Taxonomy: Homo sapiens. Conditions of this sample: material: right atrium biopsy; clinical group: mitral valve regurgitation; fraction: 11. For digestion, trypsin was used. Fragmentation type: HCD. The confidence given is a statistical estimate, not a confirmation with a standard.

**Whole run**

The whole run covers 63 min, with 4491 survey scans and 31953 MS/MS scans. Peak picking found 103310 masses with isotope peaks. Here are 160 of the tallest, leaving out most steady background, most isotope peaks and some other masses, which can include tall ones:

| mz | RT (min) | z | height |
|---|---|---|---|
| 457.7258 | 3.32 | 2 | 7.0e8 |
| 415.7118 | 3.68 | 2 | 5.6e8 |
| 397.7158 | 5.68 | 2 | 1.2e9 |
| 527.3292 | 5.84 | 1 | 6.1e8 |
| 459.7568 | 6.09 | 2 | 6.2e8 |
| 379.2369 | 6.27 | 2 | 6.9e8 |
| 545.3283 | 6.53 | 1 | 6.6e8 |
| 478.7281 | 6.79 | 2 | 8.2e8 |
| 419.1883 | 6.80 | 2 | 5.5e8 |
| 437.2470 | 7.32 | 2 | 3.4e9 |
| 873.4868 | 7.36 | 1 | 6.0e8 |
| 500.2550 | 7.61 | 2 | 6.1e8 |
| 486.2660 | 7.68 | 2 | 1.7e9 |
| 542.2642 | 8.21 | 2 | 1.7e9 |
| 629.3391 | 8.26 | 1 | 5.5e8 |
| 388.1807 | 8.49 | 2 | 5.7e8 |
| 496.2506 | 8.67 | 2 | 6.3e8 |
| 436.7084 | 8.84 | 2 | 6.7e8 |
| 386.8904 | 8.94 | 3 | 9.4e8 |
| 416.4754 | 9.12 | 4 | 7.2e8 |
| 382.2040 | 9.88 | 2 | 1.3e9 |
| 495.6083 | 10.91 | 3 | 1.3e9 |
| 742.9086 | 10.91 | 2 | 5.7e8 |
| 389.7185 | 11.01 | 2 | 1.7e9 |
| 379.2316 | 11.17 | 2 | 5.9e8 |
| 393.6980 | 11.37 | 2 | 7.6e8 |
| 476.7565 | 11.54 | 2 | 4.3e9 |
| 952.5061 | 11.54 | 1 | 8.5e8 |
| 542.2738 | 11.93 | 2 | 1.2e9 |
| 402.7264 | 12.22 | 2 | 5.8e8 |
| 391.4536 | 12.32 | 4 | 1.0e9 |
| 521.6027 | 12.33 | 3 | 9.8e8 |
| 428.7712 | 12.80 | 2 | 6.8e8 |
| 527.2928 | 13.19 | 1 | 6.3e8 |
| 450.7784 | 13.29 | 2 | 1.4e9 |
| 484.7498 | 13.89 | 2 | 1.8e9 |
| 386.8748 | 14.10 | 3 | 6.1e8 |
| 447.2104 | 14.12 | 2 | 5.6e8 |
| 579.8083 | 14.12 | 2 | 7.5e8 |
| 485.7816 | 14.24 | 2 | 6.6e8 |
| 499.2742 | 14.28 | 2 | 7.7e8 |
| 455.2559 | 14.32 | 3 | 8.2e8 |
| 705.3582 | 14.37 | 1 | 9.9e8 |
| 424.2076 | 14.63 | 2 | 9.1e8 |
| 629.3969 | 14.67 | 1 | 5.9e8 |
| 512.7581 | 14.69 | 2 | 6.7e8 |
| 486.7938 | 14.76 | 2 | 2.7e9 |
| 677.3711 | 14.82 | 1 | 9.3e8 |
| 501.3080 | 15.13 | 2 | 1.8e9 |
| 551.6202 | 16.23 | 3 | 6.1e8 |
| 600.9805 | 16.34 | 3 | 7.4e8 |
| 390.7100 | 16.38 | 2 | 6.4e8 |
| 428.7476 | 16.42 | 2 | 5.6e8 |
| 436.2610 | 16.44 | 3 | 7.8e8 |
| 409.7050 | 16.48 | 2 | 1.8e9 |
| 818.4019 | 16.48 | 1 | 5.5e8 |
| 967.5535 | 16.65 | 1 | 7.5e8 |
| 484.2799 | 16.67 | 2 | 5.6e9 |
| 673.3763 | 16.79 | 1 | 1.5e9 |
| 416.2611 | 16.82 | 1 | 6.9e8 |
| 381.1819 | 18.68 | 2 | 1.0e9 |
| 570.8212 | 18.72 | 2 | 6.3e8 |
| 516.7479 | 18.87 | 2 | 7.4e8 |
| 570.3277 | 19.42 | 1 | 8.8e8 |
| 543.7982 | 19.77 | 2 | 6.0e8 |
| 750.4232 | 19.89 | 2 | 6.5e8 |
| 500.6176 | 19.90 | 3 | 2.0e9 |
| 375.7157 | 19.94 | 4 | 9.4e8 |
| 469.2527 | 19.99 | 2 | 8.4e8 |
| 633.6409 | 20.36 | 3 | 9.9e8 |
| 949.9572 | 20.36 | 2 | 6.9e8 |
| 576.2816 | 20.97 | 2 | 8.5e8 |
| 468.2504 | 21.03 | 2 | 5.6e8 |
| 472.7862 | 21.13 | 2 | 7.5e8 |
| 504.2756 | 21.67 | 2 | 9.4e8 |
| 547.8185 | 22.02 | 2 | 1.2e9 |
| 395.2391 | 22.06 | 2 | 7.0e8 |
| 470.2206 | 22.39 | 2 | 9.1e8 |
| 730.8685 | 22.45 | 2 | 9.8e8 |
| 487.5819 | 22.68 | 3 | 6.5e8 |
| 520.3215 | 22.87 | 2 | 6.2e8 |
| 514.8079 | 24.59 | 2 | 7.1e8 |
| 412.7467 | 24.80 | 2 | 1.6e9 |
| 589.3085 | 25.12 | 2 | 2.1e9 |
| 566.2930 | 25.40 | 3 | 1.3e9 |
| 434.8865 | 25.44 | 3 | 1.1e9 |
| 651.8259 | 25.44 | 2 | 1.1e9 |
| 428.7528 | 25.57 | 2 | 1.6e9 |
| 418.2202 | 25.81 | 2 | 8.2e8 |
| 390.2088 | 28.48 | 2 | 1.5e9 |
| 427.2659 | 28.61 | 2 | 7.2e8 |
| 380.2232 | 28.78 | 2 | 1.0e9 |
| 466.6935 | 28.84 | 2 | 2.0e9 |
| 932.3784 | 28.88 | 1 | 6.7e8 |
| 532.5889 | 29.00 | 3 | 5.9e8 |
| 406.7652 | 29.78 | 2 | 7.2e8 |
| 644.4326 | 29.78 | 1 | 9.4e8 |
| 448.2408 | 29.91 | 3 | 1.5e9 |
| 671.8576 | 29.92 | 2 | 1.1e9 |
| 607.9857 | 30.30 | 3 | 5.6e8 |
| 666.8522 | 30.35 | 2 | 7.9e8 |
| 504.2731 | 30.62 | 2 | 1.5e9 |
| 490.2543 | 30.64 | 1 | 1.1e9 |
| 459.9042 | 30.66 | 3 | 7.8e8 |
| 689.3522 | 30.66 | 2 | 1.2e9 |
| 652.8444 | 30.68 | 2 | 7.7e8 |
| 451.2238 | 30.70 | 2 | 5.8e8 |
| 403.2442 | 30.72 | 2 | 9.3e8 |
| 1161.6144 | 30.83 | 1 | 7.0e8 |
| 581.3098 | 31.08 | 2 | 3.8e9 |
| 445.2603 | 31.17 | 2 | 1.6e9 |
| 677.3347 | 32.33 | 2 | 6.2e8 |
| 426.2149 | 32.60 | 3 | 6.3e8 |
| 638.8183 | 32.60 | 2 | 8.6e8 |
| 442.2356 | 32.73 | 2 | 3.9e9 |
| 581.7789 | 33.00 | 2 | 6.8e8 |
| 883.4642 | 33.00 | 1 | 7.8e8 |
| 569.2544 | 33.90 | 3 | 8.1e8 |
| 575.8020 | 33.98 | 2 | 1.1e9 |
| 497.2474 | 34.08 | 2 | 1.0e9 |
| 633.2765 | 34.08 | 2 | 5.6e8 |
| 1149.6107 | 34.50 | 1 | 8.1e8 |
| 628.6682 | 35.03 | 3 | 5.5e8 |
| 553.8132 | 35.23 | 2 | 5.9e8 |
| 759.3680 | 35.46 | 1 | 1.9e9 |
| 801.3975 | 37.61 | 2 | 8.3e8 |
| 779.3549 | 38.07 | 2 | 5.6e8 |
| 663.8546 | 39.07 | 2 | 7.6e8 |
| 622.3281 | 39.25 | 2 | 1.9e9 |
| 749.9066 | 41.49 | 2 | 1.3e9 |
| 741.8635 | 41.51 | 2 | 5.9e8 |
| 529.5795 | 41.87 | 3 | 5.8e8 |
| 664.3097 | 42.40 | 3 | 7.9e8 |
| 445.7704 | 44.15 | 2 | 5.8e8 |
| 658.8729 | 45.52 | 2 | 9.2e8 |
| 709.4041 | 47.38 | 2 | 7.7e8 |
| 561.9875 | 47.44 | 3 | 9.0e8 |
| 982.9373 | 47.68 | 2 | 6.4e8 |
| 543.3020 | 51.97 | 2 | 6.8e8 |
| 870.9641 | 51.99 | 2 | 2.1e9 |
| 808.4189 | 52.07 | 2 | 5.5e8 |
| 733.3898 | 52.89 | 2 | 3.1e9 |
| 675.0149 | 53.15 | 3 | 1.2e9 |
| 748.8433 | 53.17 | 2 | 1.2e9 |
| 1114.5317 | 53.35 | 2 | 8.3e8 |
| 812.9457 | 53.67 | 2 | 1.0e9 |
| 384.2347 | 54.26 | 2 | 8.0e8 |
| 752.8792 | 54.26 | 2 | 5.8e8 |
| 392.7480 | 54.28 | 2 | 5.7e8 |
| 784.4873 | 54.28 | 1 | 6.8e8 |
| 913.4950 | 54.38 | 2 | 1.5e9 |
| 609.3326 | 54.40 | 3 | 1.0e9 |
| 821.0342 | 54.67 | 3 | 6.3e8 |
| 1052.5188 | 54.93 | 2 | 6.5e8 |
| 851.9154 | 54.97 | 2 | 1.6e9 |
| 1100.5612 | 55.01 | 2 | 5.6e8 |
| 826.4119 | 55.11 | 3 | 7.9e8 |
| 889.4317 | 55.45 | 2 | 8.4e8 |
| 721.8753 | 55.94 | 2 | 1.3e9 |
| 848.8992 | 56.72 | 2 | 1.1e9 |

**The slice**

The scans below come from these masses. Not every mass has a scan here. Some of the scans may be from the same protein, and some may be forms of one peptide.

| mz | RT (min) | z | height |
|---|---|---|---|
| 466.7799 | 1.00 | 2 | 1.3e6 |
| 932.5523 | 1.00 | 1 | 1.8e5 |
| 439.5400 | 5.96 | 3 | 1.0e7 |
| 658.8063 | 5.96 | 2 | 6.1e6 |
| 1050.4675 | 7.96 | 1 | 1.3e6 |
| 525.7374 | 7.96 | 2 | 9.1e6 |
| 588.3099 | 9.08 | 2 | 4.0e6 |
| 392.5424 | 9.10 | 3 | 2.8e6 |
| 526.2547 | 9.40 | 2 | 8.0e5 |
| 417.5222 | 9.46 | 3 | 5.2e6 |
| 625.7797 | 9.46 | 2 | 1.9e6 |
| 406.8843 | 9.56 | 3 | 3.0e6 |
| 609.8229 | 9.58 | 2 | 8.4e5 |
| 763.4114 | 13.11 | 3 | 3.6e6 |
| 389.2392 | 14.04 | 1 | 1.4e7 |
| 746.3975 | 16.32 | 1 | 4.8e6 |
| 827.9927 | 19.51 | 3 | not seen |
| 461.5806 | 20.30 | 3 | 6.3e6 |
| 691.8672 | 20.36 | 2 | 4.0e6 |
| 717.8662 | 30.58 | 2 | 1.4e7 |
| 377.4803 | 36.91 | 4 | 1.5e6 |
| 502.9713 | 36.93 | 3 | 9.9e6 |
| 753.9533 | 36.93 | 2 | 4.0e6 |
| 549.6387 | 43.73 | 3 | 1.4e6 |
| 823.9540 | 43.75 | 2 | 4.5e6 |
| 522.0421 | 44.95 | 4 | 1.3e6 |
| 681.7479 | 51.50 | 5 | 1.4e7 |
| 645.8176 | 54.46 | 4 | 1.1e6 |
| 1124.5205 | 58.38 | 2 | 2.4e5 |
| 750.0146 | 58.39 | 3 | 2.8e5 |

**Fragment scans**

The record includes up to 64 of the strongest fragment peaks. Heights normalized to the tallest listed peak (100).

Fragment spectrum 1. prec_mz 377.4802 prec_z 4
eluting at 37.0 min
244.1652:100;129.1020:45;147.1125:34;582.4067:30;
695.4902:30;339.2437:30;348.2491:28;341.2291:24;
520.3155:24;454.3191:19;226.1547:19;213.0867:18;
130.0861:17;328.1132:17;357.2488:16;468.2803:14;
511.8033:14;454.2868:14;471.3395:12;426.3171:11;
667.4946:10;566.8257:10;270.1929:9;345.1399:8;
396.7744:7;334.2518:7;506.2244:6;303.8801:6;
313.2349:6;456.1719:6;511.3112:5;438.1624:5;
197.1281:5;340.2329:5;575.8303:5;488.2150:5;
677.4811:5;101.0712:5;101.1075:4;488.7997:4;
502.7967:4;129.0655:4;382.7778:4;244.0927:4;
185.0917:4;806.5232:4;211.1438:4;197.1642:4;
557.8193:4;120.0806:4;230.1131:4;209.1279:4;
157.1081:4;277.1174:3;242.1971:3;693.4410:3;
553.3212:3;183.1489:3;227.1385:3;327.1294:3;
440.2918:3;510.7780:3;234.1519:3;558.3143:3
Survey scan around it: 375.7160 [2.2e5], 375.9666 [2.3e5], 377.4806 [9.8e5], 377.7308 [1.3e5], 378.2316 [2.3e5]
Peak assignments:
y1 +K 147.11
y2 +P 244.17
y3 +I 357.25
b2 +RL 270.19
b3 +A 341.23
b5 +IK 582.41
b6 +L 695.49
b6++ 348.25
b7++ +P 396.77
b8++ +D 454.29
b9++ +D 511.80
b10++ +Q 575.83
y1-H2O 129.10
y1-NH3 130.09
y2-H2O 226.15
y2-NH3 227.14
y4-NH3 468.28
b6-H2O 677.48
b6-H2O++ 339.24
b9-H2O++ 502.80
b10-H2O++ 566.83
a2 242.20
a3 313.23
a6 667.49
internal-LP-CO 183.15
internal-PD-CO 185.09
internal-LP 211.14
internal-PD 213.09
internal-DQ 244.09
internal-PDD 328.11
internal-PDDQ 456.17
imm. Q 101.07
imm. K 101.11
Hits:
#1 RLAIKLPDDQIPK (confidence 0.99)
Source protein: ATP-dependent 6-phosphofructokinase, platelet type (PFKP, Q01813)

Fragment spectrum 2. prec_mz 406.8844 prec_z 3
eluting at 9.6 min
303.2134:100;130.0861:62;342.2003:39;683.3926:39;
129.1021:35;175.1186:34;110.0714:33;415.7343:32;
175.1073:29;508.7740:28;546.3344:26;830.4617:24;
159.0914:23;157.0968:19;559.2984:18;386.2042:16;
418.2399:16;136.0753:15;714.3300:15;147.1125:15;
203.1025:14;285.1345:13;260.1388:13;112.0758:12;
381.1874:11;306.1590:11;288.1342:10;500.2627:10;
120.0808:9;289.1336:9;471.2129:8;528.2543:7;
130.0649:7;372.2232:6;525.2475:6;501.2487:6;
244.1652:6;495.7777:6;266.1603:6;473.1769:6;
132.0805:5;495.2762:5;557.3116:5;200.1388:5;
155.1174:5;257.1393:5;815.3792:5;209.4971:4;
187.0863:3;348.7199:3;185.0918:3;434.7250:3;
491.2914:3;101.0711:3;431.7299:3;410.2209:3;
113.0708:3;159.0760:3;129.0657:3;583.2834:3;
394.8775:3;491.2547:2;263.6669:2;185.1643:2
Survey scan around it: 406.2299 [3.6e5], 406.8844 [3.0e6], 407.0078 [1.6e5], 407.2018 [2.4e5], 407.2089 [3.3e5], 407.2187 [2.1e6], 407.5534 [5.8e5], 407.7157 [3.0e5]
Peak assignments:
y1 +R 175.12
y2 +K 303.21
y3 +D 418.24
y4 +K 546.33
y5 +H 683.39
y5++ 342.20
y6 +F 830.46
y6++ 415.73
y7++ +W 508.77
y8++ +T 559.30
b2 +TT 203.10
y7-NH3++ 500.26
b2-H2O 185.09
a2 175.11
internal-FH-CO 257.14
internal-TW-CO 260.14
internal-HK 266.16
internal-FH 285.13
internal-TW 288.13
internal-KDK 372.22
internal-HKD 381.19
internal-WFH 471.21
internal-FHKD 528.25
imm. H 110.07
imm. F 120.08
imm. W 159.09
Hits:
#1 TTWFHKDKR (confidence 0.99)
Source protein: Myomesin-3 (MYOM3, Q5VTT5)

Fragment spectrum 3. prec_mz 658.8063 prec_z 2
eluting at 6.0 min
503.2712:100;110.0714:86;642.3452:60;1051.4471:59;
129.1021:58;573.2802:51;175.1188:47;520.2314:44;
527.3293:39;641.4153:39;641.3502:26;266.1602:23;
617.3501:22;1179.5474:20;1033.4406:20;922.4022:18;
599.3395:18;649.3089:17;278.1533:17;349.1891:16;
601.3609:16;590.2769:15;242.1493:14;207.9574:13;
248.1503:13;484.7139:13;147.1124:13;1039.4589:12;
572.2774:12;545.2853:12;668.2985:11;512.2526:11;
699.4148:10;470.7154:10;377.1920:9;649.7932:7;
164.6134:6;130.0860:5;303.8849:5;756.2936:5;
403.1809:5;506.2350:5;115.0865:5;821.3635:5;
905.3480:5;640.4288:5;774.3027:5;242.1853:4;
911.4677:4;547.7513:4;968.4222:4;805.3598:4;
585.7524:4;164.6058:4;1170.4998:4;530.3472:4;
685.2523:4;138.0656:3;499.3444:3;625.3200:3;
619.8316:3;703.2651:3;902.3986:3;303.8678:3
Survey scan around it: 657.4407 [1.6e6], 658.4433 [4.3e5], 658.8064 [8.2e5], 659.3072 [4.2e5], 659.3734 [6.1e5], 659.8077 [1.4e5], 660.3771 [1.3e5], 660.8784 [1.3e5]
Peak assignments:
y1 +K 147.11
y2 +M 278.15
y3 +A 349.19
y4 +Y 512.25
y5 +H 649.31
y7 +GN[+0.9840] 821.36
y8 +T 922.40
y9 +E 1051.45
y10 +K 1179.55
y10++ 590.28
b2 +HK 266.16
b6 668.30
b7 +H 805.36
b7++ 403.18
b8 +Y 968.42
b8++ 484.71
b9 +A 1039.46
b9++ 520.23
b10 +M 1170.50
b10++ 585.75
y1-H2O 129.10
y1-NH3 130.09
y9-H2O 1033.44
b2-H2O 248.15
b3-H2O 377.19
prec-H2O++ 649.79
imm. H 110.07
Hits:
#1 HKETGN[+0.9840]HYAMK (confidence 0.98)
Source protein: cAMP-dependent protein kinase catalytic subunit alpha (PRKACA, P17612)

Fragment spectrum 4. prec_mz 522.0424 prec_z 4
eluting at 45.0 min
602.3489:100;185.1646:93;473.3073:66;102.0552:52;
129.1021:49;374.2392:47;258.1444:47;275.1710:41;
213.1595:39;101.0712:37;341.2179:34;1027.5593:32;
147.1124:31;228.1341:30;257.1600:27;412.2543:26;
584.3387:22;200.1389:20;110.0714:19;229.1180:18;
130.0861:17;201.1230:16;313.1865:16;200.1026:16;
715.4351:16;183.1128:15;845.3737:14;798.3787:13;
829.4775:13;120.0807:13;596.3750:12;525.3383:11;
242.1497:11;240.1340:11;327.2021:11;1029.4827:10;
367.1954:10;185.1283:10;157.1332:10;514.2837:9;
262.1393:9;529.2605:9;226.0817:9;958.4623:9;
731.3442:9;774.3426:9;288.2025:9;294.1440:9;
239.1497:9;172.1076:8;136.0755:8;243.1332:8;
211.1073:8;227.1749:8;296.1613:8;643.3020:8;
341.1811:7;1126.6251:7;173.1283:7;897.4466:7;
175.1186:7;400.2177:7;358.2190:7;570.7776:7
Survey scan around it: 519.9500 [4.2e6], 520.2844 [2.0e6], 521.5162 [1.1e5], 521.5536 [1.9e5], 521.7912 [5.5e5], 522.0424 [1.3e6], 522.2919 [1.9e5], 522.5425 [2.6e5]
Peak assignments:
y1 +K 147.11
y2 +Q 275.17
y3 +V 374.24
y4 +V 473.31
y5 +E 602.35
y6 +I 715.44
y6++ 358.22
y7 +N 829.48
b2 +VI 213.16
b3 +Q 341.22
b4 +A 412.25
b5 +L 525.34
b6 +A 596.38
b10 1027.56
b10++ 514.28
b11 +V 1126.63
y1-H2O 129.10
y1-NH3 130.09
y2-H2O 257.16
y2-NH3 258.14
y5-H2O 584.34
a2 185.16
internal-AL-CO 157.13
internal-QA-CO 172.11
internal-AL 185.13
internal-QA 200.10
internal-NI-CO 200.14
internal-VE-CO 201.12
internal-VE-H2O 211.11
internal-NI 228.13
internal-VE 229.12
internal-IQ 242.15
internal-IE 243.13
internal-IQA 313.19
internal-VVQ 327.20
internal-KGDV 400.22
imm. Q 101.07
imm. E 102.06
Hits:
#1 VIQALAMKGDVENIEVVQK as its M+1 isotope (confidence 0.99)
Source protein: Leucine-rich PPR motif-containing protein, mitochondrial (LRPPRC, P42704)

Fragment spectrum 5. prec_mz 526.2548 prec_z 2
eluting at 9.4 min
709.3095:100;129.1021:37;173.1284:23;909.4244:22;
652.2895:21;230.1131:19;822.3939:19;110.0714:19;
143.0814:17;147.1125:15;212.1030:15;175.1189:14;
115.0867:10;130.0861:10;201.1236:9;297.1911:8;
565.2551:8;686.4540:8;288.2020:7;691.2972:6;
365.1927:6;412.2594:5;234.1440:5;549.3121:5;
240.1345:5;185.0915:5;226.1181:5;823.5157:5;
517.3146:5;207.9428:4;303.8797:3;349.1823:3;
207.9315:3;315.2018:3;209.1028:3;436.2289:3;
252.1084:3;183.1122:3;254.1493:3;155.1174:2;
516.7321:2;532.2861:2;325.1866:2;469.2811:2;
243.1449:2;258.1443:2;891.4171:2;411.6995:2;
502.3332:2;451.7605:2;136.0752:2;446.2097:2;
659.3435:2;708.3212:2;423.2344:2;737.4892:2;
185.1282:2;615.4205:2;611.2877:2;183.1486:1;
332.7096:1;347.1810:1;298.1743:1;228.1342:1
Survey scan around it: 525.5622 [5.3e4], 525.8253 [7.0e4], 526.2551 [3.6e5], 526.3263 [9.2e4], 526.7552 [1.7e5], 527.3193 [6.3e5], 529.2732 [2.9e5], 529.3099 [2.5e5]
Peak assignments:
y1 +R 175.12
y3 +SS 349.18
y5 +SQ[+0.9840] 565.26
y6 +S 652.29
y7 +G 709.31
y8 +L 822.39
y8++ 411.70
y9 +S 909.42
b2 +AA 143.08
b3 +S 230.11
y7-H2O 691.30
y9-H2O 891.42
y9-H2O++ 446.21
b3-H2O 212.10
b4-H2O 325.19
a2 115.09
internal-SL-CO 173.13
internal-SL-H2O 183.11
internal-SL 201.12
internal-SLG-H2O 240.13
internal-SLG 258.14
Hits:
#1 AASLGSSQ[+0.9840]SSR (confidence 0.95)
Source protein: Isoform 5 of Calpastatin (CAST, P20810-5)

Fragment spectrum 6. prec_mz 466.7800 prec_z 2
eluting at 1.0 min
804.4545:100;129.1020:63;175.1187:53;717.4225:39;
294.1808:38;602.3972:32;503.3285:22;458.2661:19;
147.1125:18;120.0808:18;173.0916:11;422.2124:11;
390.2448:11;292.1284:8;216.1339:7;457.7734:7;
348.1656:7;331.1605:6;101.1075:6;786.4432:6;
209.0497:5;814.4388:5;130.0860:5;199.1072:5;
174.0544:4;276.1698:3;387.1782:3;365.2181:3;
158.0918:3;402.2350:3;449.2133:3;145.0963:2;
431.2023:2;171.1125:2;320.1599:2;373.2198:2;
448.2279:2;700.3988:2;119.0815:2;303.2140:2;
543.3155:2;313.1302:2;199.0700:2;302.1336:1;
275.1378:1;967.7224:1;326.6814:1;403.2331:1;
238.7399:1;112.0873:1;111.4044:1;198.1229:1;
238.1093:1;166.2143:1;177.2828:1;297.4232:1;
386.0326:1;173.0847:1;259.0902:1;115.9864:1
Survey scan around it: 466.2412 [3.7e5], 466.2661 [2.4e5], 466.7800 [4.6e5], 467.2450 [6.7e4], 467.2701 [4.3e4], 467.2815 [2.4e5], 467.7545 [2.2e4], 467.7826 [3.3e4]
Peak assignments:
y1 +R 175.12
y2 +K 303.21
y3 +S 390.24
y4 +I 503.33
y5 +V 602.40
y6 +D 717.42
y7 +S 804.45
b2 +KS 216.13
b3 +D 331.16
b5 +VI 543.32
y1-NH3 158.09
y3-NH3 373.22
y6-NH3 700.40
y7-H2O 786.44
b2-H2O 198.12
b2-NH3 199.11
a1 101.11
prec-H2O++ 457.77
prec-NH3++ 458.27
internal-SDV 302.13
imm. R-NH3 112.09
Hits:
#1 KSDVISKR (confidence 0.99)
Source protein: Coenzyme Q-binding protein COQ10 homolog B, mitochondrial (COQ10B, Q9H8M1)

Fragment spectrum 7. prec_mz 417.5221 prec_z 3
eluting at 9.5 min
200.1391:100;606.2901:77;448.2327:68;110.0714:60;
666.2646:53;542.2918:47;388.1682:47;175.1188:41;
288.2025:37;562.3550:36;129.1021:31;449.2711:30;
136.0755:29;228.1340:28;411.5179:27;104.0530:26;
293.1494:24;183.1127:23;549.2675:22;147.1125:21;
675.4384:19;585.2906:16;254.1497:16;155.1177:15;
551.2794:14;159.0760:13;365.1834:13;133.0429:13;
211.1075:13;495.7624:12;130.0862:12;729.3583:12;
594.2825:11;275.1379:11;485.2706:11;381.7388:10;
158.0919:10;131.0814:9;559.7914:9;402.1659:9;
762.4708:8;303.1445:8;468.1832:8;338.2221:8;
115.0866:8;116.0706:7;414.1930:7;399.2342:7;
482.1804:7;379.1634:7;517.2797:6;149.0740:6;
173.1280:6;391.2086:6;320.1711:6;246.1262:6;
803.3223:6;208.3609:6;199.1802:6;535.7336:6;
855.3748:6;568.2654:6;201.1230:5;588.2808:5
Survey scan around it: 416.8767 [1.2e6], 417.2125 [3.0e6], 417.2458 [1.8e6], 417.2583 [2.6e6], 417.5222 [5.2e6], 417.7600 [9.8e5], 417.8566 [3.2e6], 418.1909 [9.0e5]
Peak assignments:
y1 +R 175.12
y2 +L 288.20
y3 +C[+57.0215] 448.23
y4 +H 585.29
y4++ 293.15
b2 +YR 320.17
b3 +A 391.21
b5 +C[+57.0215]D 666.26
b6 +H 803.32
b6++ 402.17
b7++ +C[+57.0215] 482.18
y1-NH3 158.09
y4-NH3 568.27
y8-NH3++ 535.73
b2-NH3 303.14
prec-H2O+++ 411.52
imm. H 110.07
imm. C(cam) 133.04
imm. Y 136.08
Hits:
#1 YRAC[+57.0215]DHC[+57.0215]LR (confidence 0.99)
Source protein: Protein-lysine N-trimethyltransferase SMYD5 (SMYD5, Q6GMV2)

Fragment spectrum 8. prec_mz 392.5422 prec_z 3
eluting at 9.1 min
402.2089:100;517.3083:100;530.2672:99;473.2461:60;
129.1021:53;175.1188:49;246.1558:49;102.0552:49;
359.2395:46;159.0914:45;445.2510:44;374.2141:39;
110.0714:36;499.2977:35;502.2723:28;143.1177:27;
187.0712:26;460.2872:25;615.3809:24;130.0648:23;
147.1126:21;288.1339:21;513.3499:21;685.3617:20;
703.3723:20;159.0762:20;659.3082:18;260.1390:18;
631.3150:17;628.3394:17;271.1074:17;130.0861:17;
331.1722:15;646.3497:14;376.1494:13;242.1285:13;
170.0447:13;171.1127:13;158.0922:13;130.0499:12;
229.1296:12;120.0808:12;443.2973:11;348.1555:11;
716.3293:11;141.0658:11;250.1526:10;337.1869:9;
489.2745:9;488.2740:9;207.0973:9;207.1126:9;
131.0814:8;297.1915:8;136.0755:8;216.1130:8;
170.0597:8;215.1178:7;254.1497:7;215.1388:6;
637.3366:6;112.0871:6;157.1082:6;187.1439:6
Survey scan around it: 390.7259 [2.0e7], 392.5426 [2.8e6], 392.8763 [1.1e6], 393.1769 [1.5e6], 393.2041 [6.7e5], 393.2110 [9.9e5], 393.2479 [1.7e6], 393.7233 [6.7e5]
Peak assignments:
y1 +R 175.12
y2 +A 246.16
y3 +L 359.24
y4 +T 460.29
y5 +G 517.31
y6 +E 646.35
y7 +G 703.37
b3 +RSS 331.17
b4 +A 402.21
b5 +A 473.25
b6 +G 530.27
b7 +E 659.31
b8 +G 716.33
y1-H2O 157.11
y1-NH3 158.09
y2-NH3 229.13
y5-H2O 499.30
y5-H2O++ 250.15
y6-H2O 628.34
y7-H2O 685.36
a4 374.21
a5 445.25
a6 502.27
a7 631.32
internal-SA-CO 131.08
internal-SA-H2O 141.07
internal-SA 159.08
internal-GE 187.07
internal-TL-CO 187.14
internal-TL 215.14
imm. E 102.06
imm. R-NH3 112.09
Hits:
#1 RSSAAGEGTLAR (confidence 0.99)
Source protein: Latent-transforming growth factor beta-binding protein 2 (LTBP2, Q14767)

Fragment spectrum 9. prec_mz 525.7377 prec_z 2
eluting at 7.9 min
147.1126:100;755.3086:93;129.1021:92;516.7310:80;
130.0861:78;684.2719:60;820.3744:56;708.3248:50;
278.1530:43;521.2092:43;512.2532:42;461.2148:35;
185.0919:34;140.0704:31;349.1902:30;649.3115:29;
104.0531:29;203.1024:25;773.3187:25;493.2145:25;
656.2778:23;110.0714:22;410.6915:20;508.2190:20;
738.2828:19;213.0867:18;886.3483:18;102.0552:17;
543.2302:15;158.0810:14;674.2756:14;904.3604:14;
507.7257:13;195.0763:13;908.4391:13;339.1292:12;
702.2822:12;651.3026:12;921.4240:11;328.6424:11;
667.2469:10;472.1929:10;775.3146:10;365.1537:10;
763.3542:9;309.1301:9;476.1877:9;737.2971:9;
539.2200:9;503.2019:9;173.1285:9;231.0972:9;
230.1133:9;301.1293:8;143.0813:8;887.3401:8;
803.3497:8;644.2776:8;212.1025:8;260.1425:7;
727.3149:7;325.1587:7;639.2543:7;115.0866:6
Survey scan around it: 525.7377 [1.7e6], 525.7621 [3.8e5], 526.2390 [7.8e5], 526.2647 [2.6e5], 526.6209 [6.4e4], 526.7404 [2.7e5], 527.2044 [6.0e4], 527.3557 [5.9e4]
Against scan 3, this peptide measures about 266.14 Da lighter. Shared peaks include scan 3's y1, y2, y3, y4 and y5. Shifted by that mass: scan 3's b7 to 539.22 (b5 here), b8 to 702.28 (b6 here), b9 to 773.32 (b7 here), b10 to 904.36 (b8 here).
Peak assignments:
y1 +K 147.11
y2 +M 278.15
y3 +A 349.19
y4 +Y 512.25
y5 +H 649.31
y5++ 325.16
y6 +N 763.35
y7 +G 820.37
y7++ 410.69
y8 +T 921.42
y8++ 461.21
b2 +ET 231.10
b5 +GNH 539.22
b6 +Y 702.28
b7 +A 773.32
b8 +M 904.36
y1-H2O 129.10
y1-NH3 130.09
y2-H2O 260.14
y7-NH3 803.35
b2-H2O 213.09
b5-H2O 521.21
b6-H2O 684.27
b7-H2O 755.31
b8-H2O 886.35
b8-NH3 887.34
a1 102.06
a2 203.10
prec-H2O++ 516.73
internal-HY 301.13
internal-GNH 309.13
internal-GNHY 472.19
imm. M 104.05
imm. H 110.07
Hits:
#1 ETGNHYAMK (confidence 0.99)
Source protein: cAMP-dependent protein kinase catalytic subunit alpha (PRKACA, P17612)
Looks chimeric with: AASLGSSQSSR (2+, m/z 525.76): b2 143.08, b3 230.11, y6 651.30, y7 708.32, y9 908.44

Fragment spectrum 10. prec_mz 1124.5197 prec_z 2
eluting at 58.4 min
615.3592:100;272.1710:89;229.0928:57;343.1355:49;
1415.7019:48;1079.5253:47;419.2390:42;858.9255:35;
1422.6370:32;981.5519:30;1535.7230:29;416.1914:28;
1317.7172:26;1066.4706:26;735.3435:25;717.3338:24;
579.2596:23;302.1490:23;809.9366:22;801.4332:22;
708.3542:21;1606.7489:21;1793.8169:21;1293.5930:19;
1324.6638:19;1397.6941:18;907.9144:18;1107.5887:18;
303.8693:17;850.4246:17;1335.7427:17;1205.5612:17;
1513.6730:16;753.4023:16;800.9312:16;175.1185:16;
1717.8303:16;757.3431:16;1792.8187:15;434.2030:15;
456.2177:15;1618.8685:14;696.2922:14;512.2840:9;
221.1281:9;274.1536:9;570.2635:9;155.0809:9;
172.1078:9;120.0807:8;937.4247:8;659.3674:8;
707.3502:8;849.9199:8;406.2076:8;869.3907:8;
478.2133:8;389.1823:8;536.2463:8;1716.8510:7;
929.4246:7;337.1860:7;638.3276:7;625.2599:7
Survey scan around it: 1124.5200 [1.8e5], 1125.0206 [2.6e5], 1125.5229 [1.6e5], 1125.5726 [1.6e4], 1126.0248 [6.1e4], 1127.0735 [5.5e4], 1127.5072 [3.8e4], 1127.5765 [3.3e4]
Peak assignments:
y4 478.21
y5 +T 579.26
y8 +NML 937.42
y9 +E 1066.47
y11 +NI 1293.59
y12 +E 1422.64
y13 +I 1535.72
y14 +A 1606.75
y16 +DA 1792.82
b2 +NN 229.09
b3 +N 343.14
b4 +I 456.22
b6-NH3 625.26
b7-NH3 696.29
y16 M+1 1793.82
Hits:
#1 NNNIDAAIENIENMLTSEN[+0.9840]K (confidence 0.95)
Source protein: Leucine-rich PPR motif-containing protein, mitochondrial (LRPPRC, P42704)

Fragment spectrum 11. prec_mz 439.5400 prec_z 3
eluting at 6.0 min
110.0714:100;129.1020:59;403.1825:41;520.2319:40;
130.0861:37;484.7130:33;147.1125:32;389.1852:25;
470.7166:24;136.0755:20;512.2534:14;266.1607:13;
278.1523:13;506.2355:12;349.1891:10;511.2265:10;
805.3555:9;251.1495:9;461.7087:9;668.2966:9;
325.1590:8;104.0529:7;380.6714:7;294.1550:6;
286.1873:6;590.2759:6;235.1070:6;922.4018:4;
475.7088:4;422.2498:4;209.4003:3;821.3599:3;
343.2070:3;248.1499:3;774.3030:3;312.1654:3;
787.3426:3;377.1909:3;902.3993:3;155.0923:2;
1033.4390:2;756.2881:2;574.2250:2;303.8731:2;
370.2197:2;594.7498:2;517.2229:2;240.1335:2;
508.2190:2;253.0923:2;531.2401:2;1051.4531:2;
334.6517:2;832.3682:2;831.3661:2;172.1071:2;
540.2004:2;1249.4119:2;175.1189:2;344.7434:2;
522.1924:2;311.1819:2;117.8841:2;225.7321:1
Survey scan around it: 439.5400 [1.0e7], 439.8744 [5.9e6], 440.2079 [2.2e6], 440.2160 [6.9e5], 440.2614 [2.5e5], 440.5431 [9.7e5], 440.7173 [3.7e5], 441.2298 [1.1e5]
The same neutral mass as scan 3, in a different charge state and at about the same time. The peaks in common include that scan's y1, y2, y3, y4, y7, y8, y9 and y10++.
Peak assignments:
y1 +K 147.11
y2 +M 278.15
y3 +A 349.19
y4 +Y 512.25
y5++ +H 325.16
y7 +GN[+0.9840] 821.36
y8 +T 922.40
y8++ 461.71
y9 +E 1051.45
y10++ +K 590.28
b2 +HK 266.16
b6 668.30
b6++ 334.65
b7 +H 805.36
b7++ 403.18
b8++ +Y 484.71
b9++ +A 520.23
y1-H2O 129.10
y1-NH3 130.09
y9-H2O 1033.44
y9-H2O++ 517.22
b2-H2O 248.15
b3-H2O 377.19
b7-H2O 787.34
b8-H2O++ 475.71
b9-H2O++ 511.23
internal-YA 235.11
internal-N[+0.9840]H 253.09
imm. M 104.05
imm. H 110.07
imm. Y 136.08
Hits:
#1 HKETGN[+0.9840]HYAMK (confidence 0.98)
Source protein: cAMP-dependent protein kinase catalytic subunit alpha (PRKACA, P17612)

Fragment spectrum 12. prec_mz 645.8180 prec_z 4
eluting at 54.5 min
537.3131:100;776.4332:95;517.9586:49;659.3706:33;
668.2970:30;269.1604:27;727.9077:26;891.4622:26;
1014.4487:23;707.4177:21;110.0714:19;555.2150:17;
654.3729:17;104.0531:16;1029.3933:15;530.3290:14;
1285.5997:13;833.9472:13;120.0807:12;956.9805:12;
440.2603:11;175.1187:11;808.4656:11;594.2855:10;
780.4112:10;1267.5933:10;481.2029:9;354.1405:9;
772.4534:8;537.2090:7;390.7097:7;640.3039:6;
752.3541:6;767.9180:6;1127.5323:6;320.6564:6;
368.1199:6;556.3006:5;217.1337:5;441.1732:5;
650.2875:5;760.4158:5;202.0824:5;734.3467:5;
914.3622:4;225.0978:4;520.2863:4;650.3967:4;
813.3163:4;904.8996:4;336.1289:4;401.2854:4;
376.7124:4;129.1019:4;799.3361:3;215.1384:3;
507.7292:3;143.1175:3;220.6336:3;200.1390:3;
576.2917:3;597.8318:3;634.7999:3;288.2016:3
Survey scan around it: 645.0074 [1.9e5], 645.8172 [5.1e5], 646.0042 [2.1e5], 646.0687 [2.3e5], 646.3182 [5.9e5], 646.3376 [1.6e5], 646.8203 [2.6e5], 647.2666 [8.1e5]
Peak assignments:
y1 +R 175.12
y2 +L 288.20
y3 +L 401.29
y4 +E 530.33
y5 +E 659.37
y6 +I 772.45
y9++ +REH 597.83
y10++ +I 654.37
y11++ +F 727.91
y12++ +P 776.43
y12+++ 517.96
y13++ +D 833.95
y13+++ 556.30
y14++ +D 891.46
y15++ +M 956.98
b3 +TN[+0.9840]H 354.14
b4 +S 441.17
b5 +N 555.22
b6 +I 668.30
b7 +M 799.34
b8 +D 914.36
b9 +D 1029.39
b15++ 904.90
y12-NH3++ 767.92
b3-H2O 336.13
b5-H2O 537.21
b6-H2O 650.29
a6 640.30
internal-SN 202.08
internal-HS 225.10
internal-PFIREH 780.41
imm. M 104.05
imm. H 110.07
imm. F 120.08
Hits:
#1 TN[+0.9840]HSNIMDDPFIREHIEELLR (confidence 0.95)
Source protein: COP9 signalosome complex subunit 2 (COPS2, P61201)

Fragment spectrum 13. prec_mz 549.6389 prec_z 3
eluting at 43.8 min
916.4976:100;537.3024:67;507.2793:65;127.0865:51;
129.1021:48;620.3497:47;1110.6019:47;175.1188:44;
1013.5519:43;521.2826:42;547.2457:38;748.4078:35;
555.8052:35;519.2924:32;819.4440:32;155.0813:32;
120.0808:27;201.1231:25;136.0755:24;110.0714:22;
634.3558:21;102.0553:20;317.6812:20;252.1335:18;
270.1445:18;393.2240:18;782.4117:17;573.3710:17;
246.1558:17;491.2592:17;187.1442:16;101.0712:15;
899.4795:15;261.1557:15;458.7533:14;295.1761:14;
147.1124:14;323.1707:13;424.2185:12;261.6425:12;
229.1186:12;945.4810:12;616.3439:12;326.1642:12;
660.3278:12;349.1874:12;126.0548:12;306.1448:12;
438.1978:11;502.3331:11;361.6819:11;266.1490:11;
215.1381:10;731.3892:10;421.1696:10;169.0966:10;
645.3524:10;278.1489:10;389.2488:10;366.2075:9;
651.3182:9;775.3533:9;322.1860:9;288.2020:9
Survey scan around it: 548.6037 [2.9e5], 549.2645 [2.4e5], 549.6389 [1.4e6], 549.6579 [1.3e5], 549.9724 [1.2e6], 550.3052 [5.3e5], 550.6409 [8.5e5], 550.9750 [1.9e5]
Peak assignments:
y1 +R 175.12
y2 +F 322.19
y3 +A 393.22
y4 +Q 521.28
y5 +V 620.35
y6 +Q 748.41
y7 +A 819.44
y8 +P 916.50
y8++ 458.75
y9 +P 1013.55
y9++ 507.28
y10 +P 1110.60
y10++ 555.81
b2 +GP 155.08
b3 +P 252.13
b4 +A 323.17
b5 +T 424.22
b6 +L 537.30
b7 +P 634.36
y6-NH3 731.39
y8-NH3 899.48
b6-H2O 519.29
b7-H2O 616.34
a2 127.09
a4 295.18
internal-PA 169.10
internal-TL-CO 187.14
internal-TL 215.14
internal-PPA 266.15
internal-PAT 270.14
internal-PPPAQ 491.26
imm. Q 101.07
imm. F 120.08
Hits:
#1 GPPATLPPPAQVQAFR (confidence 0.98)
Source protein: Myomesin-3 (MYOM3, Q5VTT5)

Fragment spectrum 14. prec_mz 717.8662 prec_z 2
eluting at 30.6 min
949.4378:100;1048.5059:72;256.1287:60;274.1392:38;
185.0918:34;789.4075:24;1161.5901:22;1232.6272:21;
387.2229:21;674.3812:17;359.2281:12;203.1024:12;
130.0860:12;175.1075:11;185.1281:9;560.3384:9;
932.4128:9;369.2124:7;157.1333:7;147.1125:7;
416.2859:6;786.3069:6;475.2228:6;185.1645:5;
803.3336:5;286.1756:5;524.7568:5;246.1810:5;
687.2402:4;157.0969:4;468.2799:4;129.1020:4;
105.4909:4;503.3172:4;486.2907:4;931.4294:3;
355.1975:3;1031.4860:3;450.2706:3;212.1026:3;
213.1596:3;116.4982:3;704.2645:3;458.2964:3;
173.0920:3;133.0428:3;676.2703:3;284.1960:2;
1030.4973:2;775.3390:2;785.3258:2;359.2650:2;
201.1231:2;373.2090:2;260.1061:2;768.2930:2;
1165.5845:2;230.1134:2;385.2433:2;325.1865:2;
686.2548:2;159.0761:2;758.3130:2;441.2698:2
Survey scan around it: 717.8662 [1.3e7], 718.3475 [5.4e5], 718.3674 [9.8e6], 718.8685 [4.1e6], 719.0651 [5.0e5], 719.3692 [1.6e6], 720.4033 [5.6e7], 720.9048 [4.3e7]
Peak assignments: nothing assigned
Hits: not identified

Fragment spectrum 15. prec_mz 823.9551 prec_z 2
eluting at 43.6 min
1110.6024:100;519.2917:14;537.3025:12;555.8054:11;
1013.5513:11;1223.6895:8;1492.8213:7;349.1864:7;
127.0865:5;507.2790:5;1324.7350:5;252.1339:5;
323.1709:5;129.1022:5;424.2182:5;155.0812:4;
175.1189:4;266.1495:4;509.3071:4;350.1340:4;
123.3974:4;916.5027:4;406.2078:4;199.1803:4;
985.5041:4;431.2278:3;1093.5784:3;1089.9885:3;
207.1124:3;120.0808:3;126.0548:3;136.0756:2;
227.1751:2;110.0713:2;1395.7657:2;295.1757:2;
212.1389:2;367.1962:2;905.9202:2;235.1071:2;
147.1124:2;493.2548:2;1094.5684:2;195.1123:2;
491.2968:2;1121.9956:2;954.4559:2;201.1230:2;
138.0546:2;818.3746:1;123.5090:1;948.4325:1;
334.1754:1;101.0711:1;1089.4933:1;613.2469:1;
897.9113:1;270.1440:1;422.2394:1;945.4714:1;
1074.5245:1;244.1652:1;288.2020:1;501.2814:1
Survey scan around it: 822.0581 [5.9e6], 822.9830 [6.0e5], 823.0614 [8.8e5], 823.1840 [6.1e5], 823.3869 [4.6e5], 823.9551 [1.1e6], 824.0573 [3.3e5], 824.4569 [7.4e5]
Same neutral mass as scan 13, at another charge and at about the same time. The peaks in common include scan 13's b5, b6, y1, y8, y9, y9++, y10 and y10++.
Peak assignments:
y1 +R 175.12
y8 916.50
y9 +P 1013.55
y9++ 507.28
y10 +P 1110.60
y10++ 555.81
y11 +L 1223.69
y12 +T 1324.74
y13 +A 1395.77
y14 +P 1492.82
b2 +GP 155.08
b3 +P 252.13
b4 +A 323.17
b5 +T 424.22
b6 +L 537.30
y10-NH3 1093.58
b5-H2O 406.21
b6-H2O 519.29
a2 127.09
a4 295.18
a6 509.31
internal-PP 195.11
internal-PPA 266.15
internal-PAT 270.14
internal-PPAT 367.20
imm. Q 101.07
imm. F 120.08
Hits:
#1 GPPATLPPPAQVQAFR (confidence 0.99)
Source protein: Myomesin-3 (MYOM3, Q5VTT5)

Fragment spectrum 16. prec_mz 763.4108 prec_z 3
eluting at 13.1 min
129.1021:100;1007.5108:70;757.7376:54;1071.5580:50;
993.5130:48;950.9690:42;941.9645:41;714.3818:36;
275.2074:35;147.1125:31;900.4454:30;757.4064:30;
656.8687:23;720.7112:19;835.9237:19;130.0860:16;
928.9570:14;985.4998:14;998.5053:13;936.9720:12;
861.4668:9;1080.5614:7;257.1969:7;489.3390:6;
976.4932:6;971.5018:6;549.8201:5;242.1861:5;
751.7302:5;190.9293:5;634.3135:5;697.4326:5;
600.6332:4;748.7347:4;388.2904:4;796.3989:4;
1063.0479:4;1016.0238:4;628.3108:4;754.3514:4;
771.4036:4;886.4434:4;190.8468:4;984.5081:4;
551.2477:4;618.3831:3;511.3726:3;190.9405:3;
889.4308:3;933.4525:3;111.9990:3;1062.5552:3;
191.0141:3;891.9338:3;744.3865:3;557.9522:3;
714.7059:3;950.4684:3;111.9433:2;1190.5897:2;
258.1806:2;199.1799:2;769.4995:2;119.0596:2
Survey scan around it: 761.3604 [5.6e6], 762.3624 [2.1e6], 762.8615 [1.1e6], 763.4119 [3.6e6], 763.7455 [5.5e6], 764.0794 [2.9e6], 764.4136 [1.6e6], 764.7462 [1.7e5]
Peak assignments: nothing assigned
Hits: no reliable match

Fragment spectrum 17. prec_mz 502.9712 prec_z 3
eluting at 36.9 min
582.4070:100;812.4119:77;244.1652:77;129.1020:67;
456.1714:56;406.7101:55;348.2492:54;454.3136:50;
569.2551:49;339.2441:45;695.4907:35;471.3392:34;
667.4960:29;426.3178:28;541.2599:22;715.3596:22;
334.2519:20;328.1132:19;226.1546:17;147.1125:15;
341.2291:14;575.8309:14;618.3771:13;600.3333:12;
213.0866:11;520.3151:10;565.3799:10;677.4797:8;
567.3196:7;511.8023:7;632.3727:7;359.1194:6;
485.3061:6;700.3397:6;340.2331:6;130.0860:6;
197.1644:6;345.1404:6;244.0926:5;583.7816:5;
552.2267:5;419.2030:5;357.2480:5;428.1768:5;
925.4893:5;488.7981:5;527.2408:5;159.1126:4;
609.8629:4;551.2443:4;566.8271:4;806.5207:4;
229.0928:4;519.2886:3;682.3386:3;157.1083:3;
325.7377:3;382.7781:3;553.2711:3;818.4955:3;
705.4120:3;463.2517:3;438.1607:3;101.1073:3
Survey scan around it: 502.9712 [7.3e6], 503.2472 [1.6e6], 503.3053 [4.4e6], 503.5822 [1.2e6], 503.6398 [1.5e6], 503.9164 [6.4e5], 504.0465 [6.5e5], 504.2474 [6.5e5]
The same neutral mass as scan 1, in a different charge state and at about the same time. Recurring here: that scan's b5, b6, b6++, b9++, b10++, y1, y2 and y3.
Peak assignments:
y1 +K 147.11
y2 +P 244.17
y3 +I 357.25
y4 +Q 485.31
y5 +D 600.33
y6 +D 715.36
y7 +P 812.41
y7++ 406.71
y8 +L 925.49
y8++ 463.25
b3 +RLA 341.23
b4 +I 454.31
b5 +K 582.41
b6 +L 695.49
b6++ 348.25
b9++ +PDD 511.80
b10++ +Q 575.83
b11++ +I 632.37
y1-H2O 129.10
y1-NH3 130.09
y2-H2O 226.15
b5-NH3 565.38
b6-H2O 677.48
b6-H2O++ 339.24
b10-H2O++ 566.83
b10-NH3++ 567.32
a4 426.32
a6 667.50
internal-PD 213.09
internal-DQ 244.09
internal-PDD 328.11
internal-DDQ 359.12
internal-PDDQ 456.17
internal-PDDQI 569.26
imm. K 101.11
Hits:
#1 RLAIKLPDDQIPK (confidence 0.99)
Source protein: ATP-dependent 6-phosphofructokinase, platelet type (PFKP, Q01813)

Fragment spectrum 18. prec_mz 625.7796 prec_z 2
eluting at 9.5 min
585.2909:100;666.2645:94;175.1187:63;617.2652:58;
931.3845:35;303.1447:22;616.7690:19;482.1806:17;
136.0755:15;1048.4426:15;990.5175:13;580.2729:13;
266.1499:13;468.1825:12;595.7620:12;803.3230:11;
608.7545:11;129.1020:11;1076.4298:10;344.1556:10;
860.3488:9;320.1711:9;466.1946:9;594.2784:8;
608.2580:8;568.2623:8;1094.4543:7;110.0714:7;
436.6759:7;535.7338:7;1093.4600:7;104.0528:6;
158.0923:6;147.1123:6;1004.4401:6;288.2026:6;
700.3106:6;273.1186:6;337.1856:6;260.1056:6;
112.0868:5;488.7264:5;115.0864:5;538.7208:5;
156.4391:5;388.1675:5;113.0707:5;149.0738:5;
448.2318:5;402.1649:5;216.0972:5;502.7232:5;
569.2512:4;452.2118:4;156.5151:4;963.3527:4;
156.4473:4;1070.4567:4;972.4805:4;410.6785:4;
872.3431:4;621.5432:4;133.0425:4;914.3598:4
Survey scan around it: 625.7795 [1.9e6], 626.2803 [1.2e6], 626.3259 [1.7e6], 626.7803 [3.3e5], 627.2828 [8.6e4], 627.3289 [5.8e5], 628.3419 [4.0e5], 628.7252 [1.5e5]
Same neutral mass as scan 7, at another charge and at about the same time. Recurring here: that scan's b5, b6, b6++, b7++, y1, y2, y3 and y4.
Peak assignments:
y1 +R 175.12
y2 +L 288.20
y3 +C[+57.0215] 448.23
y4 +H 585.29
y5 +D 700.31
y6 +C[+57.0215] 860.35
y7 +A 931.38
y7++ 466.19
b2 +YR 320.17
b5 +AC[+57.0215]D 666.26
b6 +H 803.32
b6++ 402.16
b7 +C[+57.0215] 963.35
b7++ 482.18
b8 +L 1076.43
b8++ 538.72
y1-NH3 158.09
y4-NH3 568.26
y7-NH3 914.36
y8-NH3 1070.46
y8-NH3++ 535.73
b2-NH3 303.14
a8 1048.44
prec-H2O++ 616.77
prec-NH3++ 617.27
imm. H 110.07
imm. R-NH3 112.09
imm. C(cam) 133.04
imm. Y 136.08
Hits:
#1 YRAC[+57.0215]DHC[+57.0215]LR (confidence 0.99)
Source protein: Protein-lysine N-trimethyltransferase SMYD5 (SMYD5, Q6GMV2)

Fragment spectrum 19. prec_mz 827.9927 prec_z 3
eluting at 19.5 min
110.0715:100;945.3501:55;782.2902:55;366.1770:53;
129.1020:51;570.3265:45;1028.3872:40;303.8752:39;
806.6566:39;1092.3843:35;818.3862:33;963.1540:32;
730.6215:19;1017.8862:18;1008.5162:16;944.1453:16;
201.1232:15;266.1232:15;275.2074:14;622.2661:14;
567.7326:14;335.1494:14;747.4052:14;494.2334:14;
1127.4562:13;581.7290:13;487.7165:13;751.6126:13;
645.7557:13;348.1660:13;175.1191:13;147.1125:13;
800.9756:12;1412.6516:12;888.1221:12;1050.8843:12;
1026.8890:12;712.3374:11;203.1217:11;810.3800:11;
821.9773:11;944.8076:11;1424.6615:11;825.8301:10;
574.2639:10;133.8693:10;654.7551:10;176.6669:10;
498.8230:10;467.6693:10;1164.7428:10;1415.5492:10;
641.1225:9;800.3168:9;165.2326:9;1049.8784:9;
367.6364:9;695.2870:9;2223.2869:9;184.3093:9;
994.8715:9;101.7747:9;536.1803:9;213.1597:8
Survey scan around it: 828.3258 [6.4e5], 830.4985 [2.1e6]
Peak assignments:
y1 +R 175.12
y2 +C[+57.0215] 335.15
y5 +SAE 622.27
y6 +C[+57.0215] 782.29
y7 +Y 945.35
y8 +M[+15.9949] 1092.38
b3 +DLH 366.18
b4 +Q 494.23
b9++ 581.73
b10++ +Q 645.76
b11++ +V 695.29
y8-CH4SO 1028.39
y9-CH4SO 1127.46
y11-CH4SO 1415.55
y16-NH3++ 1049.88
b3-H2O 348.17
a2 201.12
prec-NH3+++ 821.98
imm. H 110.07
Hits:
#1 DLHQNC[+57.0215]PHC[+57.0215]QVM[+15.9949]YC[+57.0215]SAEC[+57.0215]R as its M+1 isotope (confidence 0.99)
Source protein: Protein-lysine N-trimethyltransferase SMYD5 (SMYD5, Q6GMV2)

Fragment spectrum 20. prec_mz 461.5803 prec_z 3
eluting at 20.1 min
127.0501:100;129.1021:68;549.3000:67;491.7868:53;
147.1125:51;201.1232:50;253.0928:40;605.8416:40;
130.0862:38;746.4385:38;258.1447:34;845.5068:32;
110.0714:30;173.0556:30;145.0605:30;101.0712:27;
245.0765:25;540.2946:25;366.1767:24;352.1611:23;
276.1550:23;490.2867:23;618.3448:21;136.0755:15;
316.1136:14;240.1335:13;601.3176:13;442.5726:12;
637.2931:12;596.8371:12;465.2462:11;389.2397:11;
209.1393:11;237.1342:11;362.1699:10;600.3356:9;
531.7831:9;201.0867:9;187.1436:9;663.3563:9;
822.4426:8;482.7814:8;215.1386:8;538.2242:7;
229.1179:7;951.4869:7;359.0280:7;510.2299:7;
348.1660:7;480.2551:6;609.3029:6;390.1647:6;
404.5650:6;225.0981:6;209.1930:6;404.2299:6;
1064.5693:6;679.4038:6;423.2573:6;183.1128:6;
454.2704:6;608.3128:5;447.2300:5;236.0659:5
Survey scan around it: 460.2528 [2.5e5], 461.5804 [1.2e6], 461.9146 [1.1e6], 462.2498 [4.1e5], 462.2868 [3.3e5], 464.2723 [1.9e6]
Peak assignments:
y1 +K 147.11
y2 +E 276.16
y3 +L 389.24
y4 +T 490.29
y5 +Q 618.34
y6 +K 746.44
y7 +V 845.51
y7++ 423.26
y8++ +H 491.79
y9++ +D 549.30
y10++ +I 605.84
y10+++ 404.23
y11++ +D 663.36
y11+++ 442.57
b2 +GD 173.06
b5 +IDH 538.22
b6 +V 637.29
b8++ +KQ 447.23
y1-H2O 129.10
y1-NH3 130.09
y4-NH3++ 237.13
y5-H2O 600.34
y5-NH3 601.32
y8-H2O++ 482.78
y9-H2O++ 540.29
y10-H2O++ 596.84
a2 145.06
a3 258.14
a5 510.23
internal-TL-CO 187.14
internal-DI-CO 201.12
internal-TL 215.14
internal-DH-CO 225.10
internal-DI 229.12
internal-DH 253.09
internal-DHV 352.16
internal-IDH 366.18
internal-IDHV 465.25
internal-DHVK 480.26
imm. Q 101.07
imm. H 110.07
y10+++ M+1 404.57
Hits:
#1 GDIDHVKQTLEK (confidence 0.99)
Source protein: Leucine-rich PPR motif-containing protein, mitochondrial (LRPPRC, P42704)

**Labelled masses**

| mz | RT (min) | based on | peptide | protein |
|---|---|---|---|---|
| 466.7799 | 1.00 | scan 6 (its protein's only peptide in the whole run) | KSDVISKR | COQ10B (rests on one peptide) |
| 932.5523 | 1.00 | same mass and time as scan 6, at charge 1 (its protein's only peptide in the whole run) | KSDVISKR | COQ10B (rests on one peptide) |
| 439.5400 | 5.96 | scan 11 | HKETGN[+0.9840]HYAMK | PRKACA |
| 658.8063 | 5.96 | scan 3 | HKETGN[+0.9840]HYAMK | PRKACA |
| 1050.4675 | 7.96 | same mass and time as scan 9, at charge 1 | ETGNHYAMK | PRKACA |
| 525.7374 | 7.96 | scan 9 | ETGNHYAMK | PRKACA |
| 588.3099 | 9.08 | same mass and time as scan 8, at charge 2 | RSSAAGEGTLAR | LTBP2 |
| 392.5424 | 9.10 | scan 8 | RSSAAGEGTLAR | LTBP2 |
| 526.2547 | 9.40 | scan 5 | AASLGSSQ[+0.9840]SSR | CAST |
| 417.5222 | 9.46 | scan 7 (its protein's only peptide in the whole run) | YRAC[+57.0215]DHC[+57.0215]LR | SMYD5 (rests on one peptide) |
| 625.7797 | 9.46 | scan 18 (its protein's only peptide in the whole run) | YRAC[+57.0215]DHC[+57.0215]LR | SMYD5 (rests on one peptide) |
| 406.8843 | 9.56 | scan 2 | TTWFHKDKR | MYOM3 |
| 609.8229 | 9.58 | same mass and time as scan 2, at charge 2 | TTWFHKDKR | MYOM3 |
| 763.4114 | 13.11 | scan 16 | unknown | - |
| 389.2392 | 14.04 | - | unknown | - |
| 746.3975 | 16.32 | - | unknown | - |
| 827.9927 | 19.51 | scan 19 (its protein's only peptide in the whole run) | DLHQNC[+57.0215]PHC[+57.0215]QVM[+15.9949]YC[+57.0215]SAEC[+57.0215]R as its M+1 isotope | SMYD5 (rests on one peptide) |
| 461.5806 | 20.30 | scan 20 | GDIDHVKQTLEK | LRPPRC |
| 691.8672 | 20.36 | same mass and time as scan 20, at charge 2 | GDIDHVKQTLEK | LRPPRC |
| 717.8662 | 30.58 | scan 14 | unknown | - |
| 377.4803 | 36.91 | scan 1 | RLAIKLPDDQIPK | PFKP |
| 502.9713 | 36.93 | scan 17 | RLAIKLPDDQIPK | PFKP |
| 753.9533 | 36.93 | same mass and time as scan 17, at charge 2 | RLAIKLPDDQIPK | PFKP |
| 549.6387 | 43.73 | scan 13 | GPPATLPPPAQVQAFR | MYOM3 |
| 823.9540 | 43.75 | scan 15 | GPPATLPPPAQVQAFR | MYOM3 |
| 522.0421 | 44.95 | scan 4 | VIQALAMKGDVENIEVVQK as its M+1 isotope | LRPPRC |
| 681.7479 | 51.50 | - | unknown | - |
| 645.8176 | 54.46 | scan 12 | TN[+0.9840]HSNIMDDPFIREHIEELLR | COPS2 |
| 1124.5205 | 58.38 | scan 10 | NNNIDAAIENIENMLTSEN[+0.9840]K | LRPPRC |
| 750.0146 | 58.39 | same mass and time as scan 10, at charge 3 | NNNIDAAIENIENMLTSEN[+0.9840]K | LRPPRC |

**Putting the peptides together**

- Scans 2, 13 and 15: 2 peptides of Myomesin-3 (MYOM3, Q5VTT5). These scans cover residues 597-612 and 1252-1260 of its 1437 residues.
- Scans 3, 9 and 11: 2 peptides of cAMP-dependent protein kinase catalytic subunit alpha (PRKACA, P17612). These scans cover residues 63-73 of its 351 residues.
- Scans 4, 10 and 20: 3 peptides of Leucine-rich PPR motif-containing protein, mitochondrial (LRPPRC, P42704). These scans cover residues 281-292, 1145-1163 and 1190-1209 of its 1394 residues.
- Scans 7, 18 and 19: 2 peptides of Protein-lysine N-trimethyltransferase SMYD5 (SMYD5, Q6GMV2). These scans cover residues 67-75 and 106-124 of its 418 residues.